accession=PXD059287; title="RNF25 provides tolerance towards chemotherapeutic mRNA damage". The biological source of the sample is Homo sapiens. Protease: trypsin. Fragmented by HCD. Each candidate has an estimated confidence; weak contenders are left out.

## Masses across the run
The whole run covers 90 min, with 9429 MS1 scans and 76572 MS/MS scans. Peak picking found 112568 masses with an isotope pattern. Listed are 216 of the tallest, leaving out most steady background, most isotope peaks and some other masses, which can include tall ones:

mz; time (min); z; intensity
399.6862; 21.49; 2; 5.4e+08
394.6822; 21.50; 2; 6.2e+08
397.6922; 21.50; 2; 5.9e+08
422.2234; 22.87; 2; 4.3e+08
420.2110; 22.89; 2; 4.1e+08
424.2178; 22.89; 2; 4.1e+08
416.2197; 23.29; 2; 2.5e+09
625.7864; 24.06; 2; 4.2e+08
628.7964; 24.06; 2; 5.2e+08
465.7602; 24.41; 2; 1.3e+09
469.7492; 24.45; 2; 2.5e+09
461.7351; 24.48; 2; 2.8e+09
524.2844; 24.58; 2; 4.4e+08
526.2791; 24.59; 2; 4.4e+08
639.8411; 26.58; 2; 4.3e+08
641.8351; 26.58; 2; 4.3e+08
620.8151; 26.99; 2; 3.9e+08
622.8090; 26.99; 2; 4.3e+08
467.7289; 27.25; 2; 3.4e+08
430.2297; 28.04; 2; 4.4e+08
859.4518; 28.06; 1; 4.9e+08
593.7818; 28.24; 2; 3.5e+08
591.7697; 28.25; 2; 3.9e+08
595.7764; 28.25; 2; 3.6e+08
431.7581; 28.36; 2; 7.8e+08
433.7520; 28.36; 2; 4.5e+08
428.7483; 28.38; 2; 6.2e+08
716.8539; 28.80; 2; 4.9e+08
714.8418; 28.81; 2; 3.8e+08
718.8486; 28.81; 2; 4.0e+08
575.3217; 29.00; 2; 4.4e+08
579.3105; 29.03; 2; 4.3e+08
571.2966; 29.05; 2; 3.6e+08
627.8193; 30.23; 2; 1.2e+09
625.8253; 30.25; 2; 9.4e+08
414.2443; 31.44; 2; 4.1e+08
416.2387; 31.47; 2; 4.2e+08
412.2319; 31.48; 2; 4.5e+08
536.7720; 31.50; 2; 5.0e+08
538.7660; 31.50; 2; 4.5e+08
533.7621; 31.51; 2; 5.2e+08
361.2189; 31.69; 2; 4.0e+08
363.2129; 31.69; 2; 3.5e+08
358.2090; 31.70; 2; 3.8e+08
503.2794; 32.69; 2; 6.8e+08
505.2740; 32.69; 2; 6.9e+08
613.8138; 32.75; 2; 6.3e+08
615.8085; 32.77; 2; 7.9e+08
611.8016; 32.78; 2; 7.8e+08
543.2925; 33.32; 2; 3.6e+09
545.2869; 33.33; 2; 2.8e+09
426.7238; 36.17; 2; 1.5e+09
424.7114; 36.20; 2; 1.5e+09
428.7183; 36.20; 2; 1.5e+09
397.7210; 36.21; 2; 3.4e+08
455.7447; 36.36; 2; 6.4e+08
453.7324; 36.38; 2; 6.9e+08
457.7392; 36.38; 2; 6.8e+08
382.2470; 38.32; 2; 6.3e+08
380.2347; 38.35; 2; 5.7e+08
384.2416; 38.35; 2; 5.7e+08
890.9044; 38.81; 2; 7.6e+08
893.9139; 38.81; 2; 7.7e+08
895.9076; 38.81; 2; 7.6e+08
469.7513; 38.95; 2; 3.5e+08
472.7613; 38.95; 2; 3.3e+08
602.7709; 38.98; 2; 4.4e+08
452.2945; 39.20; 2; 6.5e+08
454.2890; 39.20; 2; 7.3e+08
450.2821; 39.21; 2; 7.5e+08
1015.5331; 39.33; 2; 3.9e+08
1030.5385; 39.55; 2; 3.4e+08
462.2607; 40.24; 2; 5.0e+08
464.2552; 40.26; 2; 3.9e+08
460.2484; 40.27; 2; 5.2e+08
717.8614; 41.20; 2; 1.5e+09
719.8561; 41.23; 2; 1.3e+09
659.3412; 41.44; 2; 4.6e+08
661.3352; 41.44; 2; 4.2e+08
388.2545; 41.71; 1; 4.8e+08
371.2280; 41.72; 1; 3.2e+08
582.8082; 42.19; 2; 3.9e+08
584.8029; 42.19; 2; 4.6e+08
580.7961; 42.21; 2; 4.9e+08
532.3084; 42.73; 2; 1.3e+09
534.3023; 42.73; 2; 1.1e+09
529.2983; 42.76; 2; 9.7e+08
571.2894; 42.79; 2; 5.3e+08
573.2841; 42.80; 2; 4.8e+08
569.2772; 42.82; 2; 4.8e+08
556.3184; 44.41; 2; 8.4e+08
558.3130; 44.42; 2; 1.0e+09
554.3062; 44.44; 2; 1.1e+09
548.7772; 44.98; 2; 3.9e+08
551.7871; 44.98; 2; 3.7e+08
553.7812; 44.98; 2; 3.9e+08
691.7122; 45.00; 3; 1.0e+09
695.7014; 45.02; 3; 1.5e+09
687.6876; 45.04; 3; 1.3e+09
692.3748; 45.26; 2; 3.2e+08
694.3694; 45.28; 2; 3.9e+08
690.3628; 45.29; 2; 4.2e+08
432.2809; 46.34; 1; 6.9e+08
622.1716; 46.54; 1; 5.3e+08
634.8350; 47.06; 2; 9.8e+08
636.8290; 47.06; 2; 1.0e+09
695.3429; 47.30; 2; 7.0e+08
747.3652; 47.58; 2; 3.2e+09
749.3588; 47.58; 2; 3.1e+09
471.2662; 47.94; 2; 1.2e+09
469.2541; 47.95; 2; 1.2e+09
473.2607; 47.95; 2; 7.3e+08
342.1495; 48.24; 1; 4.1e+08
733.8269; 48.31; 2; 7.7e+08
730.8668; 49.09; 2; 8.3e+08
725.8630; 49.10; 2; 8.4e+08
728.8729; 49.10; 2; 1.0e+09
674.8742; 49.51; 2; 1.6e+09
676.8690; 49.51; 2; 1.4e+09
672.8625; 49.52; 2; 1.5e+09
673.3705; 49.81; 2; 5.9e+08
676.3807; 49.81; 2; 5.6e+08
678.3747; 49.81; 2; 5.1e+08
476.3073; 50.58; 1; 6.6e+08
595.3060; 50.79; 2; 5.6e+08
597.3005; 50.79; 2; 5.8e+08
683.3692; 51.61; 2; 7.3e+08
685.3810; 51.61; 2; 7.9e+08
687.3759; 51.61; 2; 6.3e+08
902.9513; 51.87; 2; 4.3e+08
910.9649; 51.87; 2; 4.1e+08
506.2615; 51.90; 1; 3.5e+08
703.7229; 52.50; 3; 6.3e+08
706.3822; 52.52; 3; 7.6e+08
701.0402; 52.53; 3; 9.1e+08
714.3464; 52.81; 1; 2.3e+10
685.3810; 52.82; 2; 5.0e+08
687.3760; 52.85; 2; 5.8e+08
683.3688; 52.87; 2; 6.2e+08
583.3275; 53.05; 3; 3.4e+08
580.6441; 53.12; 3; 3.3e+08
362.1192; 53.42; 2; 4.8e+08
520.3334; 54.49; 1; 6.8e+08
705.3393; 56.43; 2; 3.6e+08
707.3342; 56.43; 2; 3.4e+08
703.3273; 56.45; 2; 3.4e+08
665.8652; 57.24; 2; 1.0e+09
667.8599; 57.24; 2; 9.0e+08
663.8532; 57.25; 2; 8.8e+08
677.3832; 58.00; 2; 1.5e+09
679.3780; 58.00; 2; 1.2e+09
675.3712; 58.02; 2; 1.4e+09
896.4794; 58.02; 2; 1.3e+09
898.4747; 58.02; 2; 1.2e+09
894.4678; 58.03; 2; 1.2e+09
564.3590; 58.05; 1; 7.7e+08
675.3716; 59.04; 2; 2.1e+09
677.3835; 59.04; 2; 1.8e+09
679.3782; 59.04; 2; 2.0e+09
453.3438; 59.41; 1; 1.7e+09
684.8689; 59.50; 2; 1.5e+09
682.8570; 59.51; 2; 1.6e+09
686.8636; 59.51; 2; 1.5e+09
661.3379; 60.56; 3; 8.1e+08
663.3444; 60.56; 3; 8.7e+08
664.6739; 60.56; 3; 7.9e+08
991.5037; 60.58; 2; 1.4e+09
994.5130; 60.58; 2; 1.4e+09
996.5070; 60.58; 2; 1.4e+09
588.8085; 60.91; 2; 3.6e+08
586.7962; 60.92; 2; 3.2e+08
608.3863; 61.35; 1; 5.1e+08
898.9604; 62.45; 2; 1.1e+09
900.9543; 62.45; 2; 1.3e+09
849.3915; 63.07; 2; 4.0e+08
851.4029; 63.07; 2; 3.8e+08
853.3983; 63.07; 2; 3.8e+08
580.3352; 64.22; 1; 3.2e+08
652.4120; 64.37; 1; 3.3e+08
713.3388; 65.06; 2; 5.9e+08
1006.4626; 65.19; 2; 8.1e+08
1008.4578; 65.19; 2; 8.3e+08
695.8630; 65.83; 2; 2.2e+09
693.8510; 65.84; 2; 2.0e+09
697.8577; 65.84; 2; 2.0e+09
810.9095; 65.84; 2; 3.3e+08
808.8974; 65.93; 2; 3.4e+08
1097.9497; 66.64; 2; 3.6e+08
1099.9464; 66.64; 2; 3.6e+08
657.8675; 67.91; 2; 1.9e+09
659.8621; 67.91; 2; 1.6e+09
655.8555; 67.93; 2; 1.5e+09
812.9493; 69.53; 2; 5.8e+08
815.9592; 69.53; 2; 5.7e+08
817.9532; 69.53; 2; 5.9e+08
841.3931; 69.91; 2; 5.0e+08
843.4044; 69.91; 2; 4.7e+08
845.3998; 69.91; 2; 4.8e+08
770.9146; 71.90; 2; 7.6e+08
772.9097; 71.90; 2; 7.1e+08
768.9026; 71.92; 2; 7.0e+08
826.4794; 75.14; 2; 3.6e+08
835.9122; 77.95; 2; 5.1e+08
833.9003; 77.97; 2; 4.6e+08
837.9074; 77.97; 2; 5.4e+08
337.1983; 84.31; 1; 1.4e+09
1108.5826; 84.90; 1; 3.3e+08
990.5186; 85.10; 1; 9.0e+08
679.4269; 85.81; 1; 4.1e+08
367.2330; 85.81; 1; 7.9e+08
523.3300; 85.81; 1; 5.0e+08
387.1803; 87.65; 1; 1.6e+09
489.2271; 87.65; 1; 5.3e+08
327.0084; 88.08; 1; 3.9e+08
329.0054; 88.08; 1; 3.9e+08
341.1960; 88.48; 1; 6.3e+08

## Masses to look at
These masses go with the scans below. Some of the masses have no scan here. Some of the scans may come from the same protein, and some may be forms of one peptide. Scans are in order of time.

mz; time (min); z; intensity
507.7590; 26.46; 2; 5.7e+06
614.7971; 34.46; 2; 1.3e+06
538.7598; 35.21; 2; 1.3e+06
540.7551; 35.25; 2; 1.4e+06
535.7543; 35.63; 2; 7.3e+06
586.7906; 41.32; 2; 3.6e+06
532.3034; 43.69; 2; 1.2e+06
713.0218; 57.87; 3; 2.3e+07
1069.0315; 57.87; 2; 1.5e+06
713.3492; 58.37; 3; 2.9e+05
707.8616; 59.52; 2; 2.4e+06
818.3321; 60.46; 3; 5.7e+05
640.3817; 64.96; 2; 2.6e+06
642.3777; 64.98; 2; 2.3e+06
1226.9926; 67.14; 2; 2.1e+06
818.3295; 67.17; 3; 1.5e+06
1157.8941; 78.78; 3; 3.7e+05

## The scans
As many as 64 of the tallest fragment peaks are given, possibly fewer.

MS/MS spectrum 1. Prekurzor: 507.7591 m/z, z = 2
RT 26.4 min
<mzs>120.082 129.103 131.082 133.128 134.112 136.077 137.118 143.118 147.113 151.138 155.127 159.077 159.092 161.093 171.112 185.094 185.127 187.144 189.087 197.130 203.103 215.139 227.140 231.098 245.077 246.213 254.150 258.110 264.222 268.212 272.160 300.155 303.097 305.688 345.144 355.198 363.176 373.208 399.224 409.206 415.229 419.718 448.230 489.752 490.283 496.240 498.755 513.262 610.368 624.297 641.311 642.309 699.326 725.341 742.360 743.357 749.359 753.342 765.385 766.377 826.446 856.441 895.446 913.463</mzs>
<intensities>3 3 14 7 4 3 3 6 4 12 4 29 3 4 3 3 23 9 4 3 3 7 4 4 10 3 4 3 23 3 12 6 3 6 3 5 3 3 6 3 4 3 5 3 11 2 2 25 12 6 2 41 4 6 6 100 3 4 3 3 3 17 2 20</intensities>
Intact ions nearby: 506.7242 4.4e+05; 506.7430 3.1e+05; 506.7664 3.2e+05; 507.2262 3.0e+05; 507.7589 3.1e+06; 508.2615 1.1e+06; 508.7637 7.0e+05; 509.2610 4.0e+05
Peak identities:
185.127 → y1+ +R[Label:13C(6)15N(4)]
300.155 → y2+ +D
399.224 → y3+ +V
513.262 → y4+ +N
642.309 → y5+ +E
743.357 → y6+ +T
856.441 → y7+ +L
913.463 → y8+ +G
159.077 → b2+ +TG
272.160 → b3+ +L
373.208 → b4+ +T
496.240 → y4-NH3+
624.297 → y5-H2O+
725.341 → y6-H2O+
363.176 → y6-H2O++
419.718 → y7-H2O++
895.446 → y8-H2O+
448.230 → y8-H2O++
254.150 → b3-H2O+
355.198 → b4-H2O+
131.082 → a2+
498.755 → parent-H2O++
143.118 → int(GL-CO)
171.112 → int(GL)
187.144 → int(LT-CO)
197.130 → int(LT-H2O)
203.103 → int(TE-CO)
215.139 → int(LT)
231.098 → int(TE)
Sequence: TGLTENVDR[Label:13C(6)15N(4)]
Probability correct: 0.99

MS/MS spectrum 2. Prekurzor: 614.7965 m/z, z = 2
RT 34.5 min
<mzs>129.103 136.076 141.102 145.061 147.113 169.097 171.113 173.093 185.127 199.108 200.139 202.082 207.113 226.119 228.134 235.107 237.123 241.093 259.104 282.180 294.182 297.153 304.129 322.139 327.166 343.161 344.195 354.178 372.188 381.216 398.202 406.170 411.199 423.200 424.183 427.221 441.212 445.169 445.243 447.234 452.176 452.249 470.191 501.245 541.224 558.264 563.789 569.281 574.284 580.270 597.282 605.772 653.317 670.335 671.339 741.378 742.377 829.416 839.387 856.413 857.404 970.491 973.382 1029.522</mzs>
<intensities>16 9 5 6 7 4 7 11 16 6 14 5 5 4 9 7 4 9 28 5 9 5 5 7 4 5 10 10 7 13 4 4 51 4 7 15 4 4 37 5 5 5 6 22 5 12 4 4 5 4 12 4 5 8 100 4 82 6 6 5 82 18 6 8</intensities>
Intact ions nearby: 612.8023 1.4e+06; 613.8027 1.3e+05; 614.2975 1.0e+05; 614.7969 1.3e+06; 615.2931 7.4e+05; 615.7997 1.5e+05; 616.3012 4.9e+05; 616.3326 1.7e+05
Peak identities:
185.127 → y1+ +R[Label:13C(6)15N(4)]
445.243 → y3+ +PY
574.284 → y4+ +E
671.339 → y5+ +P
742.377 → y6+ +A
857.404 → y7+ +D
970.491 → y8+ +L
145.061 → b2+ +GS
259.104 → b3+ +N
372.188 → b4+ +L
327.166 → y5-H2O++
839.387 → y7-H2O+
241.093 → b3-H2O+
354.178 → b4-H2O+
470.191 → b5-NH3+
541.224 → b6-NH3+
344.195 → a4+
141.102 → int(AP-CO)
169.097 → int(AP)
200.139 → int(NL-CO)
202.082 → int(SN)
228.134 → int(NL)
343.161 → int(NLD)
136.076 → Imm-Y
Sequence: GSNLDAPEPYR[Label:13C(6)15N(4)]
Probability correct: 0.99

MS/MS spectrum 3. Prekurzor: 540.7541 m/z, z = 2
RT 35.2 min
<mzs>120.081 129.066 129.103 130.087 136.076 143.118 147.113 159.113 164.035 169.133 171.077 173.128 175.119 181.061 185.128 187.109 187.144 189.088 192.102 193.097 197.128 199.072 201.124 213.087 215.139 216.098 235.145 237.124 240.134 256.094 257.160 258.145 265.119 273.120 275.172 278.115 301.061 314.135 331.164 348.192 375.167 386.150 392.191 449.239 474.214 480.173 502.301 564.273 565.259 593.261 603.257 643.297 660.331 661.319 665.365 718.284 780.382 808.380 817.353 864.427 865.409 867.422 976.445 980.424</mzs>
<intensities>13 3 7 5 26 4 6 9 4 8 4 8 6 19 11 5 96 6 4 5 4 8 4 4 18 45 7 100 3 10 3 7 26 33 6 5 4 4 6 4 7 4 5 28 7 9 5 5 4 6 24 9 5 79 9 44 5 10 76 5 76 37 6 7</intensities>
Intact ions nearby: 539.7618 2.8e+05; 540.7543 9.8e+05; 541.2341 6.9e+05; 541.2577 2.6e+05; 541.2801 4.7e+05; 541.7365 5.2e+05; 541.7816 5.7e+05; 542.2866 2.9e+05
Peak identities:
185.128 → y1+ +R[Label:13C(6)15N(4)]
348.192 → y2+ +Y
449.239 → y3+ +T
661.319 → y5+ +PD
331.164 → y5++
808.380 → y6+ +F
865.409 → y7+ +G
216.098 → b2+ +SQ
273.120 → b3+ +G
976.445 → y8-NH3+
199.072 → b2-NH3+
256.094 → b3-NH3+
314.135 → int(PDT)
120.081 → Imm-F
136.076 → Imm-Y
Sequence: SQGFPDTYR[Label:13C(6)15N(4)]
Probability correct: 0.99

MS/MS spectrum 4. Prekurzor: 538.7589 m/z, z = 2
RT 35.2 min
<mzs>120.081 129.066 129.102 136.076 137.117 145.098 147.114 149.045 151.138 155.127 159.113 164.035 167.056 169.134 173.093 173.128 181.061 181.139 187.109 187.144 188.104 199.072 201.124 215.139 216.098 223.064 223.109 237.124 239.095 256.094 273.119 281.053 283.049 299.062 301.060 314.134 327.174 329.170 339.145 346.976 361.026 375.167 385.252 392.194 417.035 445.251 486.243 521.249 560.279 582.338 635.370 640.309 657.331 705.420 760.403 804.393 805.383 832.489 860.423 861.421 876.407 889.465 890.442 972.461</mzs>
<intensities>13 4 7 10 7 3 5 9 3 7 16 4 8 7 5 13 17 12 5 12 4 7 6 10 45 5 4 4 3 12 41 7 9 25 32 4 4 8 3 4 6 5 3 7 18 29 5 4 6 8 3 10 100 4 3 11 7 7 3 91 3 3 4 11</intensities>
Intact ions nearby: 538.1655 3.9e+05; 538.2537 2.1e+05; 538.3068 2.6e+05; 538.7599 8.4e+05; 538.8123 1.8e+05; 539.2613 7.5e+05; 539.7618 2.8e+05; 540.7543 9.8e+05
Compared with scan 3, the neutral mass is about 3.99 Da lighter. The peaks in common include scan 3's b2+ and b3+. Shifted by that mass, divided by the ion's charge: that scan's y1+ to 181.139, y3+ to 445.251, y5+ to 657.331, y5++ to 329.170, y6+ to 804.393.
Peak identities:
181.139 → y1+ +R[Label:13C(6)]
445.251 → y3+ +TY
560.279 → y4+ +D
657.331 → y5+ +P
329.170 → y5++
804.393 → y6+ +F
861.421 → y7+ +G
216.098 → b2+ +SQ
273.119 → b3+ +G
327.174 → y2-NH3+
640.309 → y5-NH3+
972.461 → y8-NH3+
486.243 → y8-H2O++
199.072 → b2-NH3+
256.094 → b3-NH3+
188.104 → a2+
314.134 → int(PDT)
120.081 → Imm-F
136.076 → Imm-Y
Sequence: SQGFPDTYR[Label:13C(6)]
Probability correct: 0.99

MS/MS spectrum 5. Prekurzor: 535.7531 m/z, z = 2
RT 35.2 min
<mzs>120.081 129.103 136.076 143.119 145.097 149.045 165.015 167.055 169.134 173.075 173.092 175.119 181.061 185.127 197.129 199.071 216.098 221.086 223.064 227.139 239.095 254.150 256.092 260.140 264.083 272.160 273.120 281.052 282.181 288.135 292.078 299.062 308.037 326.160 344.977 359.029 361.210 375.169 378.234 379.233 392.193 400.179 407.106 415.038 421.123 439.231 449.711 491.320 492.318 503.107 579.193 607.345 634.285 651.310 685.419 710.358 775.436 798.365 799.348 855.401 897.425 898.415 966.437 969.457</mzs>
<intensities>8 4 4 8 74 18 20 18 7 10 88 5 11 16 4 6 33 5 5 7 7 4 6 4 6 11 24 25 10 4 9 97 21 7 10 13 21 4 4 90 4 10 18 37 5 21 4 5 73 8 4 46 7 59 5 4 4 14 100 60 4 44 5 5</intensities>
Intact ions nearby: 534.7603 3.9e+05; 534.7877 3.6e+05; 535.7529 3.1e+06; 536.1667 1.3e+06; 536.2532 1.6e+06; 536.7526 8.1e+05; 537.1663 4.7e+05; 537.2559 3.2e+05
Compared with scan 4, this peptide measures about 6.01 Da lighter. Recurring here: that scan's b2+ and b3+. Moved by the same mass, divided by the ion's charge: scan 4's y3+ to 439.231, y5+ to 651.310, y5++ to 326.160, y7+ to 855.401.
Peak identities:
175.119 → y1+ +R
439.231 → y3+ +TY
651.310 → y5+ +PD
326.160 → y5++
855.401 → y7+ +GF
216.098 → b2+ +SQ
273.120 → b3+ +G
634.285 → y5-NH3+
966.437 → y8-NH3+
199.071 → b2-NH3+
256.092 → b3-NH3+
120.081 → Imm-F
136.076 → Imm-Y
Sequence: SQGFPDTYR
Probability correct: 0.95

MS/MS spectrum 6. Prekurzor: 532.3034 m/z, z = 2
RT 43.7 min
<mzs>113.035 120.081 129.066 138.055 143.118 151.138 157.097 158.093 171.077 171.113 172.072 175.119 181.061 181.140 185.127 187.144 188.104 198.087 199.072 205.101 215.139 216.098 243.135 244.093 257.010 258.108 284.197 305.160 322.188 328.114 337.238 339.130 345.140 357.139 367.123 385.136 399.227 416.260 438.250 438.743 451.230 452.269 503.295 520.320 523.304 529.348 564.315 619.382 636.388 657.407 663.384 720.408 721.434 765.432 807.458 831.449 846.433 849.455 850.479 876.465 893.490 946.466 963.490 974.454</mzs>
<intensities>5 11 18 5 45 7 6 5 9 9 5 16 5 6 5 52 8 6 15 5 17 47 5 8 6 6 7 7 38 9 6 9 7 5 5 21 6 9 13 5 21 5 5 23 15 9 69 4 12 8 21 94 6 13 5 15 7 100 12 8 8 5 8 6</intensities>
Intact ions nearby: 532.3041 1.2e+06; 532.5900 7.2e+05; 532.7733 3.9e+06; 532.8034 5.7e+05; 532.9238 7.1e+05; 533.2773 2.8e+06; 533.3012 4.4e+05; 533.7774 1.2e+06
Peak identities:
151.138 → y1+ +K[Label:2H(4)]
337.238 → y3+ +SV
452.269 → y4+ +D
523.304 → y5+ +A
636.388 → y6+ +I
765.432 → y7+ +E
893.490 → y8+ +Q
171.113 → b2+ +GI
876.465 → y8-NH3+
143.118 → a2+
Sequence: GIQEIADSVK[Label:2H(4)]
Probability correct: 0.90

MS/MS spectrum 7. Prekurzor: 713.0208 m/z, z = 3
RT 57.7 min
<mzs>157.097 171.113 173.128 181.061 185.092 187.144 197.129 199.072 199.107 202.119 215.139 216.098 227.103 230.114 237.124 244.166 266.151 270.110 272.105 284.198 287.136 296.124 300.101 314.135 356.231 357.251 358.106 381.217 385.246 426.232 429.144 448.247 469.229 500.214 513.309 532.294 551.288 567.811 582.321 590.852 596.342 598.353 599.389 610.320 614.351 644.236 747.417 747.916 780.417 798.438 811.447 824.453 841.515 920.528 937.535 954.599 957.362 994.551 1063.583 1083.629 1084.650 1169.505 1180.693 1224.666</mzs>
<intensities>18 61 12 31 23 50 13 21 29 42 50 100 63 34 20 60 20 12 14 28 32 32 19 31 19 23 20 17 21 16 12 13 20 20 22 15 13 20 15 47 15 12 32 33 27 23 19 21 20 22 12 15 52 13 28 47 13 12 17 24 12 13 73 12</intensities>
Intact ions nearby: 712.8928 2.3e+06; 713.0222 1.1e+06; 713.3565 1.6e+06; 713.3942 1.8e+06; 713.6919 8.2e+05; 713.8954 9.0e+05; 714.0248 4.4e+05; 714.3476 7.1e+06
Peak identities:
244.166 → y2+ +PK
357.251 → y3+ +L
599.389 → y4+ +K[+114.0429]
841.515 → y6+ +EI
954.599 → y7+ +I
1180.693 → y9+ +PE
590.852 → y9++
747.417 → y12++ +PSE
216.098 → b2+ +SQ
287.136 → b3+ +A
644.236 → b5+ +C[+125.0477]E
957.362 → b8+ +PSE
199.072 → b2-NH3+
270.110 → b3-NH3+
296.124 → int(EPS-H2O)
314.135 → int(EPS)
429.144 → int(AC[+125.0477]E)
469.229 → int(EPEI)
598.353 → int(IEIK[+114.0429])
824.453 → int(PEIEIK[+114.0429])
747.916 → y12++ isotope
Sequence: SQAC[+125.0477]EPSEPEIEIK[+114.0429]LPK
Probability correct: 0.90

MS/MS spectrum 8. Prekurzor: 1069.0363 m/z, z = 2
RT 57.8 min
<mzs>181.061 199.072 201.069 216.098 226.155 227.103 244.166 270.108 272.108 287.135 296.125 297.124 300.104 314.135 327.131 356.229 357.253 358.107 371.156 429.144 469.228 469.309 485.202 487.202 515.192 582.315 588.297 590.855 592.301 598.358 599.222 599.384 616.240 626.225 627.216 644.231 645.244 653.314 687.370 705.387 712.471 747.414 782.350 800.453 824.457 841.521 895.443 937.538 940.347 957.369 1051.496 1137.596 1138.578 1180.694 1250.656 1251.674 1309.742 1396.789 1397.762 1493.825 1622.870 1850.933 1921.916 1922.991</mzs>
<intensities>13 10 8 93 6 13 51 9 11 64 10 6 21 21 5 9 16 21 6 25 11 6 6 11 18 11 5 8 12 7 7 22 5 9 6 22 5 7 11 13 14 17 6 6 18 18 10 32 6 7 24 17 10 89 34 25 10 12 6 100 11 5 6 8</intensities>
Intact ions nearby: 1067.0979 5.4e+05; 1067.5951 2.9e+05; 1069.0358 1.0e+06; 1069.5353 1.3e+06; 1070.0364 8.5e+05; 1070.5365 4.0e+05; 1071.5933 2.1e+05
The same neutral mass as scan 7, in a different charge state and at about the same time. Shared peaks include that scan's b8+, y2+, y3+, y4+, y6+, y9+, y9++ and y12++.
Peak identities:
244.166 → y2+ +PK
357.253 → y3+ +L
599.384 → y4+ +K[+114.0429]
712.471 → y5+ +I
841.521 → y6+ +E
1180.694 → y9+ +PEI
590.855 → y9++
1309.742 → y10+ +E
1396.789 → y11+ +S
1493.825 → y12+ +P
747.414 → y12++
1622.870 → y13+ +E
1850.933 → y14+ +C[+125.0477]
216.098 → b2+ +SQ
287.135 → b3+ +A
515.192 → b4+ +C[+125.0477]
644.231 → b5+ +E
957.369 → b8+ +PSE
226.155 → y2-H2O+
199.072 → b2-NH3+
270.108 → b3-NH3+
626.225 → b5-H2O+
627.216 → b5-NH3+
940.347 → b8-NH3+
616.240 → a5+
227.103 → int(EP)
272.108 → int(AC[+125.0477]-CO)
296.125 → int(EPS-H2O)
300.104 → int(AC[+125.0477])
314.135 → int(EPS)
356.229 → int(IK[+114.0429])
358.107 → int(C[+125.0477]E)
429.144 → int(AC[+125.0477]E)
469.228 → int(EPEI)
582.315 → int(PEIEI)
598.358 → int(IEIK[+114.0429])
653.314 → int(PSEPEI)
824.457 → int(PEIEIK[+114.0429])
Sequence: SQAC[+125.0477]EPSEPEIEIK[+114.0429]LPK
Probability correct: 0.90

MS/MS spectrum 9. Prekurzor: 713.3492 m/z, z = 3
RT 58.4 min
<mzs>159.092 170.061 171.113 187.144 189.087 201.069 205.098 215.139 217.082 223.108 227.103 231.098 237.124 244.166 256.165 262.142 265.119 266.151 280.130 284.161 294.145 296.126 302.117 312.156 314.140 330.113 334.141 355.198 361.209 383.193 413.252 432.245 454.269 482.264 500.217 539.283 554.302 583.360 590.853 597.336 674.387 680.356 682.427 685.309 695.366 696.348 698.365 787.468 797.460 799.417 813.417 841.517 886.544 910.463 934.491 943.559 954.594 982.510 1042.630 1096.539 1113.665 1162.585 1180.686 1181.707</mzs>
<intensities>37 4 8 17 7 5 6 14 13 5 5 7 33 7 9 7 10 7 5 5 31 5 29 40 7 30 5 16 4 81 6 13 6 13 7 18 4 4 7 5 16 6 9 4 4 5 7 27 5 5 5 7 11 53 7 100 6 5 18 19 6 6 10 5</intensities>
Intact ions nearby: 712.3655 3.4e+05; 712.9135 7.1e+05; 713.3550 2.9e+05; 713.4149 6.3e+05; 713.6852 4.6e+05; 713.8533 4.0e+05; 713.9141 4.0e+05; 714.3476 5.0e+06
Peak identities: none made
Sequence: no reliable match

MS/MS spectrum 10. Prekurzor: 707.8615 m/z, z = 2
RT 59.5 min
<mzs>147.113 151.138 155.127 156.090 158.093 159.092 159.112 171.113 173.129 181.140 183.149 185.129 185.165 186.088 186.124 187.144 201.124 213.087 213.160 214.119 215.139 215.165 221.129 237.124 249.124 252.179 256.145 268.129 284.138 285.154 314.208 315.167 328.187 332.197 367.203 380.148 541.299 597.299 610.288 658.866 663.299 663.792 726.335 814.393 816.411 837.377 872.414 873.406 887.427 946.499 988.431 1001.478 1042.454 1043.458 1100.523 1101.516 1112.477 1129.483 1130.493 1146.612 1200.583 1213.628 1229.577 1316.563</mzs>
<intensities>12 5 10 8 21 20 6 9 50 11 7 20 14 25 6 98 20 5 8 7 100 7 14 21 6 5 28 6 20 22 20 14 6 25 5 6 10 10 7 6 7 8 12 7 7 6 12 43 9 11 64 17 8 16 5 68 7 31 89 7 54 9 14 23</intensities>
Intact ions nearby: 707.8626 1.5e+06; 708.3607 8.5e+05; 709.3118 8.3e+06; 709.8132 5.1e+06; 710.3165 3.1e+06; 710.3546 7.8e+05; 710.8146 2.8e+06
Peak identities:
181.140 → y1+ +R[Label:13C(6)]
367.203 → y3+ +GE
597.299 → y5+ +TE
726.335 → y6+ +E
873.406 → y7+ +F
988.431 → y8+ +D
1101.516 → y9+ +L
1200.583 → y10+ +V
215.139 → b2+ +TL
314.208 → b3+ +V
187.144 → a2+
328.187 → int(VLD)
Sequence: TLVLDFETEGER[Label:13C(6)]
Probability correct: 0.99

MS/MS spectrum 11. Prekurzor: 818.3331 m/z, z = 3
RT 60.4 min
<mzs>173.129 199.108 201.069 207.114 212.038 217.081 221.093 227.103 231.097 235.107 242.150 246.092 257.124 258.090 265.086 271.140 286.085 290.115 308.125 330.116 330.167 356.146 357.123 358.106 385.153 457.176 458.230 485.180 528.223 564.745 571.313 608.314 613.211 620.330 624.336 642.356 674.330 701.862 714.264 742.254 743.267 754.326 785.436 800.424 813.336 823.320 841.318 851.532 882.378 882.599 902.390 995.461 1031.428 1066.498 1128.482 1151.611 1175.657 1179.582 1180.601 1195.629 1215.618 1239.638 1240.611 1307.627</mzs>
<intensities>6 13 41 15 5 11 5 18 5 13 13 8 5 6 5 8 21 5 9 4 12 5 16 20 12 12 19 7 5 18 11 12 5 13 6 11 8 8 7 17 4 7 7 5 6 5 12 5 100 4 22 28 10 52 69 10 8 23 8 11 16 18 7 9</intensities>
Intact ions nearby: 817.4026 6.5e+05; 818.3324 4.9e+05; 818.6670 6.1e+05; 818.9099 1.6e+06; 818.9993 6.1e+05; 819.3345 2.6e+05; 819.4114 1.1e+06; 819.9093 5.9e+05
Peak identities:
674.330 → y4+
902.390 → y5+ +C[+125.0477]
1031.428 → y6+ +E
1128.482 → y7+ +P
564.745 → y7++
286.085 → b2+ +C[+125.0477]G
385.153 → b3+ +V
613.211 → b4+ +C[+125.0477]
742.254 → b5+ +E
841.318 → b6+ +V
823.320 → b6-H2O+
201.069 → a1+
258.090 → a2+
714.264 → a5+
457.176 → int(VC[+125.0477]E)
485.180 → int(C[+125.0477]QQ)
528.223 → int(C[+125.0477]GK[+114.0429])
Sequence: C[+125.0477]GVC[+125.0477]EVC[+125.0477]QQPEC[+125.0477]GK[+114.0429]C[+125.0477]K
Probability correct: 0.75
Other candidates: C[+125.0477]GVC[+125.0477]EVC[+125.0477]QQPEC[+125.0477]GKC[+125.0477]K[+114.0429] (0.15)

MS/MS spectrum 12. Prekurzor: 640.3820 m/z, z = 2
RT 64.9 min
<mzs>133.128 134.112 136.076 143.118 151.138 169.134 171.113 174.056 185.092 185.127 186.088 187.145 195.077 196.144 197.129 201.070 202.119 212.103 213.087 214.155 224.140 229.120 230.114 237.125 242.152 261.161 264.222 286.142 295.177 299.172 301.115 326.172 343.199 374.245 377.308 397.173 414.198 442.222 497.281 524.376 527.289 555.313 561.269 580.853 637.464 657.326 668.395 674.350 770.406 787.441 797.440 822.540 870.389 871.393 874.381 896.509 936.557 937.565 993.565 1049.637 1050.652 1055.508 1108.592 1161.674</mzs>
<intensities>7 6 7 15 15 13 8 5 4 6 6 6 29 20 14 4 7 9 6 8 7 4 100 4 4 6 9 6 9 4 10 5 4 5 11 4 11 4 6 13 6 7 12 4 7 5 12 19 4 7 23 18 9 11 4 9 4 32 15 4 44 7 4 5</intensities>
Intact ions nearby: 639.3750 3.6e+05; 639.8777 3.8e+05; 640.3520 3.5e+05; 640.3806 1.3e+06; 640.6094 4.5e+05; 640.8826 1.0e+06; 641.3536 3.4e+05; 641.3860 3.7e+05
Peak identities:
151.138 → y1+ +K[Label:2H(4)]
264.222 → y2+ +I
377.308 → y3+ +L
524.376 → y4+ +F
637.464 → y5+ +L
822.540 → y7+ +GQ
937.565 → y8+ +D
1050.652 → y9+ +I
230.114 → b2+ +TQ
343.199 → b3+ +I
133.128 → y1-H2O+
134.112 → y1-NH3+
1161.674 → y10-NH3+
580.853 → y10-H2O++
212.103 → b2-H2O+
213.087 → b2-NH3+
326.172 → b3-NH3+
202.119 → a2+
186.088 → int(GQ)
214.155 → int(QI-CO)
229.120 → int(ID)
242.152 → int(QI)
261.161 → int(LF)
286.142 → int(IDG)
299.172 → int(GQL)
301.115 → int(DGQ)
374.245 → int(LFL)
414.198 → int(QIDG)
Sequence: TQIDGQLFLIK[Label:2H(4)]
Probability correct: 0.99

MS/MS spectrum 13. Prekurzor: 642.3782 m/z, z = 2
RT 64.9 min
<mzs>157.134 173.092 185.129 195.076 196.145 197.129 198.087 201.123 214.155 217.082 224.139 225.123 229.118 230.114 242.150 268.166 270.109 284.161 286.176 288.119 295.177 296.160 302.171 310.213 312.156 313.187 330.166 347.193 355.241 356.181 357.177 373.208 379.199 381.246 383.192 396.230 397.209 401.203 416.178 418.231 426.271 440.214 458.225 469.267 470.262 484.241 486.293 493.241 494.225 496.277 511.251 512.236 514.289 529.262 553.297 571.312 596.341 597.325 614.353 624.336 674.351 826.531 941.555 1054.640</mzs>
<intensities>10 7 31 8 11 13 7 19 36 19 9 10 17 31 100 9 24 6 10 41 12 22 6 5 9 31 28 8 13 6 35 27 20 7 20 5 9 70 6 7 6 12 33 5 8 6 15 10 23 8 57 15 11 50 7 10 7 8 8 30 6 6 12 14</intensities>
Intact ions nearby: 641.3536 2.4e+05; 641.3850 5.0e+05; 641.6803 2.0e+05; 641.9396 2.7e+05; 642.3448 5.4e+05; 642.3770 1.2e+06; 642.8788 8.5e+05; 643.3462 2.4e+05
Peak identities: none made
Sequence: no reliable match

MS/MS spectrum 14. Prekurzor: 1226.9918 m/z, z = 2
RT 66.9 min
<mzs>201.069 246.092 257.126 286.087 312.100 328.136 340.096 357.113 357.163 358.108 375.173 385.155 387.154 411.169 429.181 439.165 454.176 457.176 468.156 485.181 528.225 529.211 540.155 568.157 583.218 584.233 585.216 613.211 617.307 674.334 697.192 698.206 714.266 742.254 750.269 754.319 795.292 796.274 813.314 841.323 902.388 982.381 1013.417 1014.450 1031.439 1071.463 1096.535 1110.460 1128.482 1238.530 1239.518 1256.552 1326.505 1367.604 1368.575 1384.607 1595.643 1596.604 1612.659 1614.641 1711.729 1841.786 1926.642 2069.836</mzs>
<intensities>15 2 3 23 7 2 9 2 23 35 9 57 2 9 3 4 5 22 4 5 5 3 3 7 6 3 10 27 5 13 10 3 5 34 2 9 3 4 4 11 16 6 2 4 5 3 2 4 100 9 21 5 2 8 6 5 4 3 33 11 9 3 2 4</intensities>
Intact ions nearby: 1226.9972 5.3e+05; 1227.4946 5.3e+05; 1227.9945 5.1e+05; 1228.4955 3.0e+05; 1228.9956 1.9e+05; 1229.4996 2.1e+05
Peak identities:
375.173 → y2+ +C[+125.0477]K
617.307 → y3+ +K[+114.0429]
674.334 → y4+ +G
902.388 → y5+ +C[+125.0477]
1031.439 → y6+ +E
1128.482 → y7+ +P
1256.552 → y8+ +Q
1384.607 → y9+ +Q
1612.659 → y10+ +C[+125.0477]
1711.729 → y11+ +V
286.087 → b2+ +C[+125.0477]G
385.155 → b3+ +V
613.211 → b4+ +C[+125.0477]
742.254 → b5+ +E
841.323 → b6+ +V
1013.417 → y6-H2O+
1110.460 → y7-H2O+
1238.530 → y8-H2O+
1239.518 → y8-NH3+
1595.643 → y10-NH3+
201.069 → a1+
357.163 → a3+
585.216 → a4+
714.266 → a5+
257.126 → int(QQ)
328.136 → int(VC[+125.0477])
340.096 → int(C[+125.0477]E-H2O)
358.108 → int(C[+125.0477]E)
439.165 → int(VC[+125.0477]E-H2O)
457.176 → int(VC[+125.0477]E)
485.181 → int(C[+125.0477]QQ)
528.225 → int(C[+125.0477]GK[+114.0429])
583.218 → int(QPEC[+125.0477])
754.319 → int(PEC[+125.0477]GK[+114.0429])
982.381 → int(PEC[+125.0477]GK[+114.0429]C[+125.0477])
Sequence: C[+125.0477]GVC[+125.0477]EVC[+125.0477]QQPEC[+125.0477]GK[+114.0429]C[+125.0477]K
Probability correct: 0.90

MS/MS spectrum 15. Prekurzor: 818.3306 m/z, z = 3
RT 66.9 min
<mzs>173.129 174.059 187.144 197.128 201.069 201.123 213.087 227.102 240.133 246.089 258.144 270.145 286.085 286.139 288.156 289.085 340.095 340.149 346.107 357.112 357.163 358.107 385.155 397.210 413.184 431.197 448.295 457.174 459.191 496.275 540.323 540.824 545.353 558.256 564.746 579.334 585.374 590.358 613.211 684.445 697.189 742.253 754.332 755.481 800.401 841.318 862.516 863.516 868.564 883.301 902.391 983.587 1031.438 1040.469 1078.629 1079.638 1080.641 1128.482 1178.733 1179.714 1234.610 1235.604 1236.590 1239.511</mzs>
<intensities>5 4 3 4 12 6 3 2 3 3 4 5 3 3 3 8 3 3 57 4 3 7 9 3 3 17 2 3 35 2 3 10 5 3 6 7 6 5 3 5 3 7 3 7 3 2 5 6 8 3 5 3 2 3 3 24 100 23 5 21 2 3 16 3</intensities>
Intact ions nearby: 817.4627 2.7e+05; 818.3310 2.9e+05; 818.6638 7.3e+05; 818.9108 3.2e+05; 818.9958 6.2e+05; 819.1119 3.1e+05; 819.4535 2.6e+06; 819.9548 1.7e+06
Same neutral mass as scan 14, at another charge and at about the same time. Recurring here: that scan's b2+, b3+, b4+, b5+, b6+, y5+, y6+ and y7+.
Peak identities:
902.391 → y5+
1031.438 → y6+ +E
1128.482 → y7+ +P
564.746 → y7++
286.085 → b2+ +C[+125.0477]G
385.155 → b3+ +V
613.211 → b4+ +C[+125.0477]
742.253 → b5+ +E
841.318 → b6+ +V
1239.511 → y8-NH3+
201.069 → a1+
357.163 → a3+
Sequence: C[+125.0477]GVC[+125.0477]EVC[+125.0477]QQPEC[+125.0477]GK[+114.0429]C[+125.0477]K
Probability correct: 0.60
Other candidates: C[+125.0477]GVC[+125.0477]EVC[+125.0477]QQPEC[+125.0477]GKC[+125.0477]K[+114.0429] (0.30)

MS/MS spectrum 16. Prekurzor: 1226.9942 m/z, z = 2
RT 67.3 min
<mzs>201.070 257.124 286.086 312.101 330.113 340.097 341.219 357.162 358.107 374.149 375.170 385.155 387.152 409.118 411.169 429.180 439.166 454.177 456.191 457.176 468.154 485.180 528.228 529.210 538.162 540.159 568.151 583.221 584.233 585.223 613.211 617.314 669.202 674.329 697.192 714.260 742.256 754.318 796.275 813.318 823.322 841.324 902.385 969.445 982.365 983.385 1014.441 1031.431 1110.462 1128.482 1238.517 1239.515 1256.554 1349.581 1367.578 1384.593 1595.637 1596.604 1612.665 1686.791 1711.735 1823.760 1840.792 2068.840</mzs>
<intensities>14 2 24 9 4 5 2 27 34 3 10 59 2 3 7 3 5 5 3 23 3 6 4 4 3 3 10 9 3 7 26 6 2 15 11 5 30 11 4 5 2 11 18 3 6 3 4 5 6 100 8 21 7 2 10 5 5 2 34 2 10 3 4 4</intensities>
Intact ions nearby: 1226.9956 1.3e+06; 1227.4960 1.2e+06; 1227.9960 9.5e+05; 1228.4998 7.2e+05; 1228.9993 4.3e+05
The same precursor as scan 14 and at about the same time. Shared peaks include scan 14's y4+, y5+, y6+, y7+, y8+, y9+, y10+ and y11+.
Peak identities:
375.170 → y2+ +C[+125.0477]K
617.314 → y3+ +K[+114.0429]
674.329 → y4+ +G
902.385 → y5+ +C[+125.0477]
1031.431 → y6+ +E
1128.482 → y7+ +P
1256.554 → y8+ +Q
1384.593 → y9+ +Q
1612.665 → y10+ +C[+125.0477]
1711.735 → y11+ +V
1840.792 → y12+ +E
2068.840 → y13+ +C[+125.0477]
286.086 → b2+ +C[+125.0477]G
385.155 → b3+ +V
613.211 → b4+ +C[+125.0477]
742.256 → b5+ +E
841.324 → b6+ +V
1110.462 → y7-H2O+
1238.517 → y8-H2O+
1239.515 → y8-NH3+
1367.578 → y9-NH3+
1595.637 → y10-NH3+
1823.760 → y12-NH3+
823.322 → b6-H2O+
201.070 → a1+
357.162 → a3+
714.260 → a5+
257.124 → int(QQ)
330.113 → int(C[+125.0477]E-CO)
340.097 → int(C[+125.0477]E-H2O)
358.107 → int(C[+125.0477]E)
439.166 → int(VC[+125.0477]E-H2O)
456.191 → int(VC[+125.0477]Q)
457.176 → int(VC[+125.0477]E)
485.180 → int(C[+125.0477]QQ)
528.228 → int(C[+125.0477]GK[+114.0429])
583.221 → int(QPEC[+125.0477])
754.318 → int(PEC[+125.0477]GK[+114.0429])
Sequence: C[+125.0477]GVC[+125.0477]EVC[+125.0477]QQPEC[+125.0477]GK[+114.0429]C[+125.0477]K
Probability correct: 0.90

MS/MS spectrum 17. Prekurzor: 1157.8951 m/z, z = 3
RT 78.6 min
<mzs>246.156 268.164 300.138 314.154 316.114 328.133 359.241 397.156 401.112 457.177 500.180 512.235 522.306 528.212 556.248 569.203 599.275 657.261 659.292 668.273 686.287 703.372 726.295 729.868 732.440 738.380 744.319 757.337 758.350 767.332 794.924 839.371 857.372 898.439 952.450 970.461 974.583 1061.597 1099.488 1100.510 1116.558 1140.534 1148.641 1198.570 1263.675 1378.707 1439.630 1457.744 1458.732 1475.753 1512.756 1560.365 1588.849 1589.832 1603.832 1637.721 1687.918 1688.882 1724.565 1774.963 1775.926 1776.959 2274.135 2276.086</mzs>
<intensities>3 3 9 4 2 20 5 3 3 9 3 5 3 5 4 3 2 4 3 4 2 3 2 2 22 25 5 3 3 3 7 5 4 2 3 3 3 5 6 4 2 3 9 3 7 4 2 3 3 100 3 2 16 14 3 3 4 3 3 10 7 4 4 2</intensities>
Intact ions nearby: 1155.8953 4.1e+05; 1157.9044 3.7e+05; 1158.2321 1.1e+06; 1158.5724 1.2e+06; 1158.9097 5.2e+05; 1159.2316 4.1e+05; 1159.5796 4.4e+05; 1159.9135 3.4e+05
Peak identities:
246.156 → y2+ +AR
359.241 → y3+ +L
522.306 → y4+ +Y
732.440 → y6+ +PL
974.583 → y7+ +K[+114.0429]
1061.597 → y8+ +S
1148.641 → y9+ +S
1263.675 → y10+ +D
1378.707 → y11+ +D
1475.753 → y12+ +P
738.380 → y12++
1588.849 → y13+ +I
794.924 → y13++
1687.918 → y14+ +V
1774.963 → y15+ +S
2274.135 → y19+
1458.732 → y25++
328.133 → b2+ +VC[+125.0477]
556.248 → b4+ +ID
857.372 → b7+ +AET
970.461 → b8+ +L
1099.488 → b9+ +E
1198.570 → b10+ +V
1457.744 → y12-H2O+
729.868 → y12-NH3++
839.371 → b7-H2O+
952.450 → b8-H2O+
300.138 → a2+
316.114 → int(DAE)
401.112 → int(GDC[+125.0477])
457.177 → int(C[+125.0477]ID)
500.180 → int(VGDC[+125.0477])
528.212 → int(C[+125.0477]IDA)
744.319 → int(PDDSSK[+114.0429])
Sequence: VC[+125.0477]IDAETLEVGDC[+125.0477]VSVIPDDSSK[+114.0429]PLYLAR
Probability correct: 0.90

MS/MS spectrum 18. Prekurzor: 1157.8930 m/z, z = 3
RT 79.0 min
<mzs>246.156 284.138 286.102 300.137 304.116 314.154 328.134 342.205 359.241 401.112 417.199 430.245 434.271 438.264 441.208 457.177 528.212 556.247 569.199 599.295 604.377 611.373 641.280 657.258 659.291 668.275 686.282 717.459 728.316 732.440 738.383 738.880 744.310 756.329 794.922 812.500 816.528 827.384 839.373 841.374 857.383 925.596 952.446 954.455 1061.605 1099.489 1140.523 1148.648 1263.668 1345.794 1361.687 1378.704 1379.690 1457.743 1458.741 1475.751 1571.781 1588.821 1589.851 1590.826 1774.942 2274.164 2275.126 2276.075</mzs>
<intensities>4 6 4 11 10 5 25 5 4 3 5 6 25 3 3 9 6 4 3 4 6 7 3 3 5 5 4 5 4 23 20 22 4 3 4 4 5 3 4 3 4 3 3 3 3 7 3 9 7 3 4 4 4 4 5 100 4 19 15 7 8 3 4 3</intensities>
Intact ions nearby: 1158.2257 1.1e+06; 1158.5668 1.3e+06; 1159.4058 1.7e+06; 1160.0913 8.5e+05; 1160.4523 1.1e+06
The same precursor as scan 17 and at about the same time. Recurring here: scan 17's y10+, y11+, y12+, y12++, y13+, y13++, y15+ and y25++.
Peak identities:
246.156 → y2+ +AR
359.241 → y3+ +L
732.440 → y6+ +PLY
1061.605 → y8+ +SK[+114.0429]
1148.648 → y9+ +S
1263.668 → y10+ +D
1378.704 → y11+ +D
1475.751 → y12+ +P
738.383 → y12++
1588.821 → y13+ +I
794.922 → y13++
1774.942 → y15+ +SV
1458.741 → y25++
328.134 → b2+ +VC[+125.0477]
441.208 → b3+ +I
556.247 → b4+ +D
756.329 → b6+ +AE
857.383 → b7+ +T
1099.489 → b9+ +LE
1361.687 → y11-NH3+
1457.743 → y12-H2O+
1571.781 → y13-NH3+
839.373 → b7-H2O+
952.446 → b8-H2O+
300.137 → a2+
342.205 → int(LEV)
401.112 → int(GDC[+125.0477])
457.177 → int(C[+125.0477]ID)
528.212 → int(C[+125.0477]IDA)
738.880 → y12++ isotope
Sequence: VC[+125.0477]IDAETLEVGDC[+125.0477]VSVIPDDSSK[+114.0429]PLYLAR
Probability correct: 0.90

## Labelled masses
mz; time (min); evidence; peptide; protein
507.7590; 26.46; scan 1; TGLTENVDR[Label:13C(6)15N(4)]; ZNF318
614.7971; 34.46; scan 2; GSNLDAPEPYR[Label:13C(6)15N(4)]; DNMT1
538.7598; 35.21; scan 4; SQGFPDTYR[Label:13C(6)]; DNMT1
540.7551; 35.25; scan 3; SQGFPDTYR[Label:13C(6)15N(4)]; DNMT1
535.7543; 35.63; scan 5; SQGFPDTYR; DNMT1
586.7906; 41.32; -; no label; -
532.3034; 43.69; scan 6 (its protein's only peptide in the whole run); GIQEIADSVK[Label:2H(4)]; PDHX (rests on one peptide)
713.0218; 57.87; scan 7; SQAC[+125.0477]EPSEPEIEIK[+114.0429]LPK; DNMT1
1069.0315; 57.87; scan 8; SQAC[+125.0477]EPSEPEIEIK[+114.0429]LPK; DNMT1
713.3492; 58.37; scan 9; no label; -
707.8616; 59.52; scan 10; TLVLDFETEGER[Label:13C(6)]; ZNF318
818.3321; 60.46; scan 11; C[+125.0477]GVC[+125.0477]EVC[+125.0477]QQPEC[+125.0477]GK[+114.0429]C[+125.0477]K (site uncertain); DNMT1
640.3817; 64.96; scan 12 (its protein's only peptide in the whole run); TQIDGQLFLIK[Label:2H(4)]; COG3 (rests on one peptide)
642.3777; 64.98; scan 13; no label; -
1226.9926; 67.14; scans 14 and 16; C[+125.0477]GVC[+125.0477]EVC[+125.0477]QQPEC[+125.0477]GK[+114.0429]C[+125.0477]K; DNMT1
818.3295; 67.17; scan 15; C[+125.0477]GVC[+125.0477]EVC[+125.0477]QQPEC[+125.0477]GK[+114.0429]C[+125.0477]K (site uncertain); DNMT1
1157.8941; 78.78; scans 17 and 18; VC[+125.0477]IDAETLEVGDC[+125.0477]VSVIPDDSSK[+114.0429]PLYLAR; DNMT1

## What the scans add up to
- Scans 1 and 10: 2 peptides of Zinc finger protein 318 (ZNF318, Q5VUA4). These scans cover residues 2078-2089 and 2107-2115 of its 2279 residues.
- Scans 2, 3, 4, 5, 7, 8, 11, 14, 15, 16, 17 and 18: 5 peptides of DNA (cytosine-5)-methyltransferase 1 (DNMT1, P26358). These scans cover residues 653-668, 750-778, 982-992, 1122-1138 and 1556-1564 of its 1616 residues.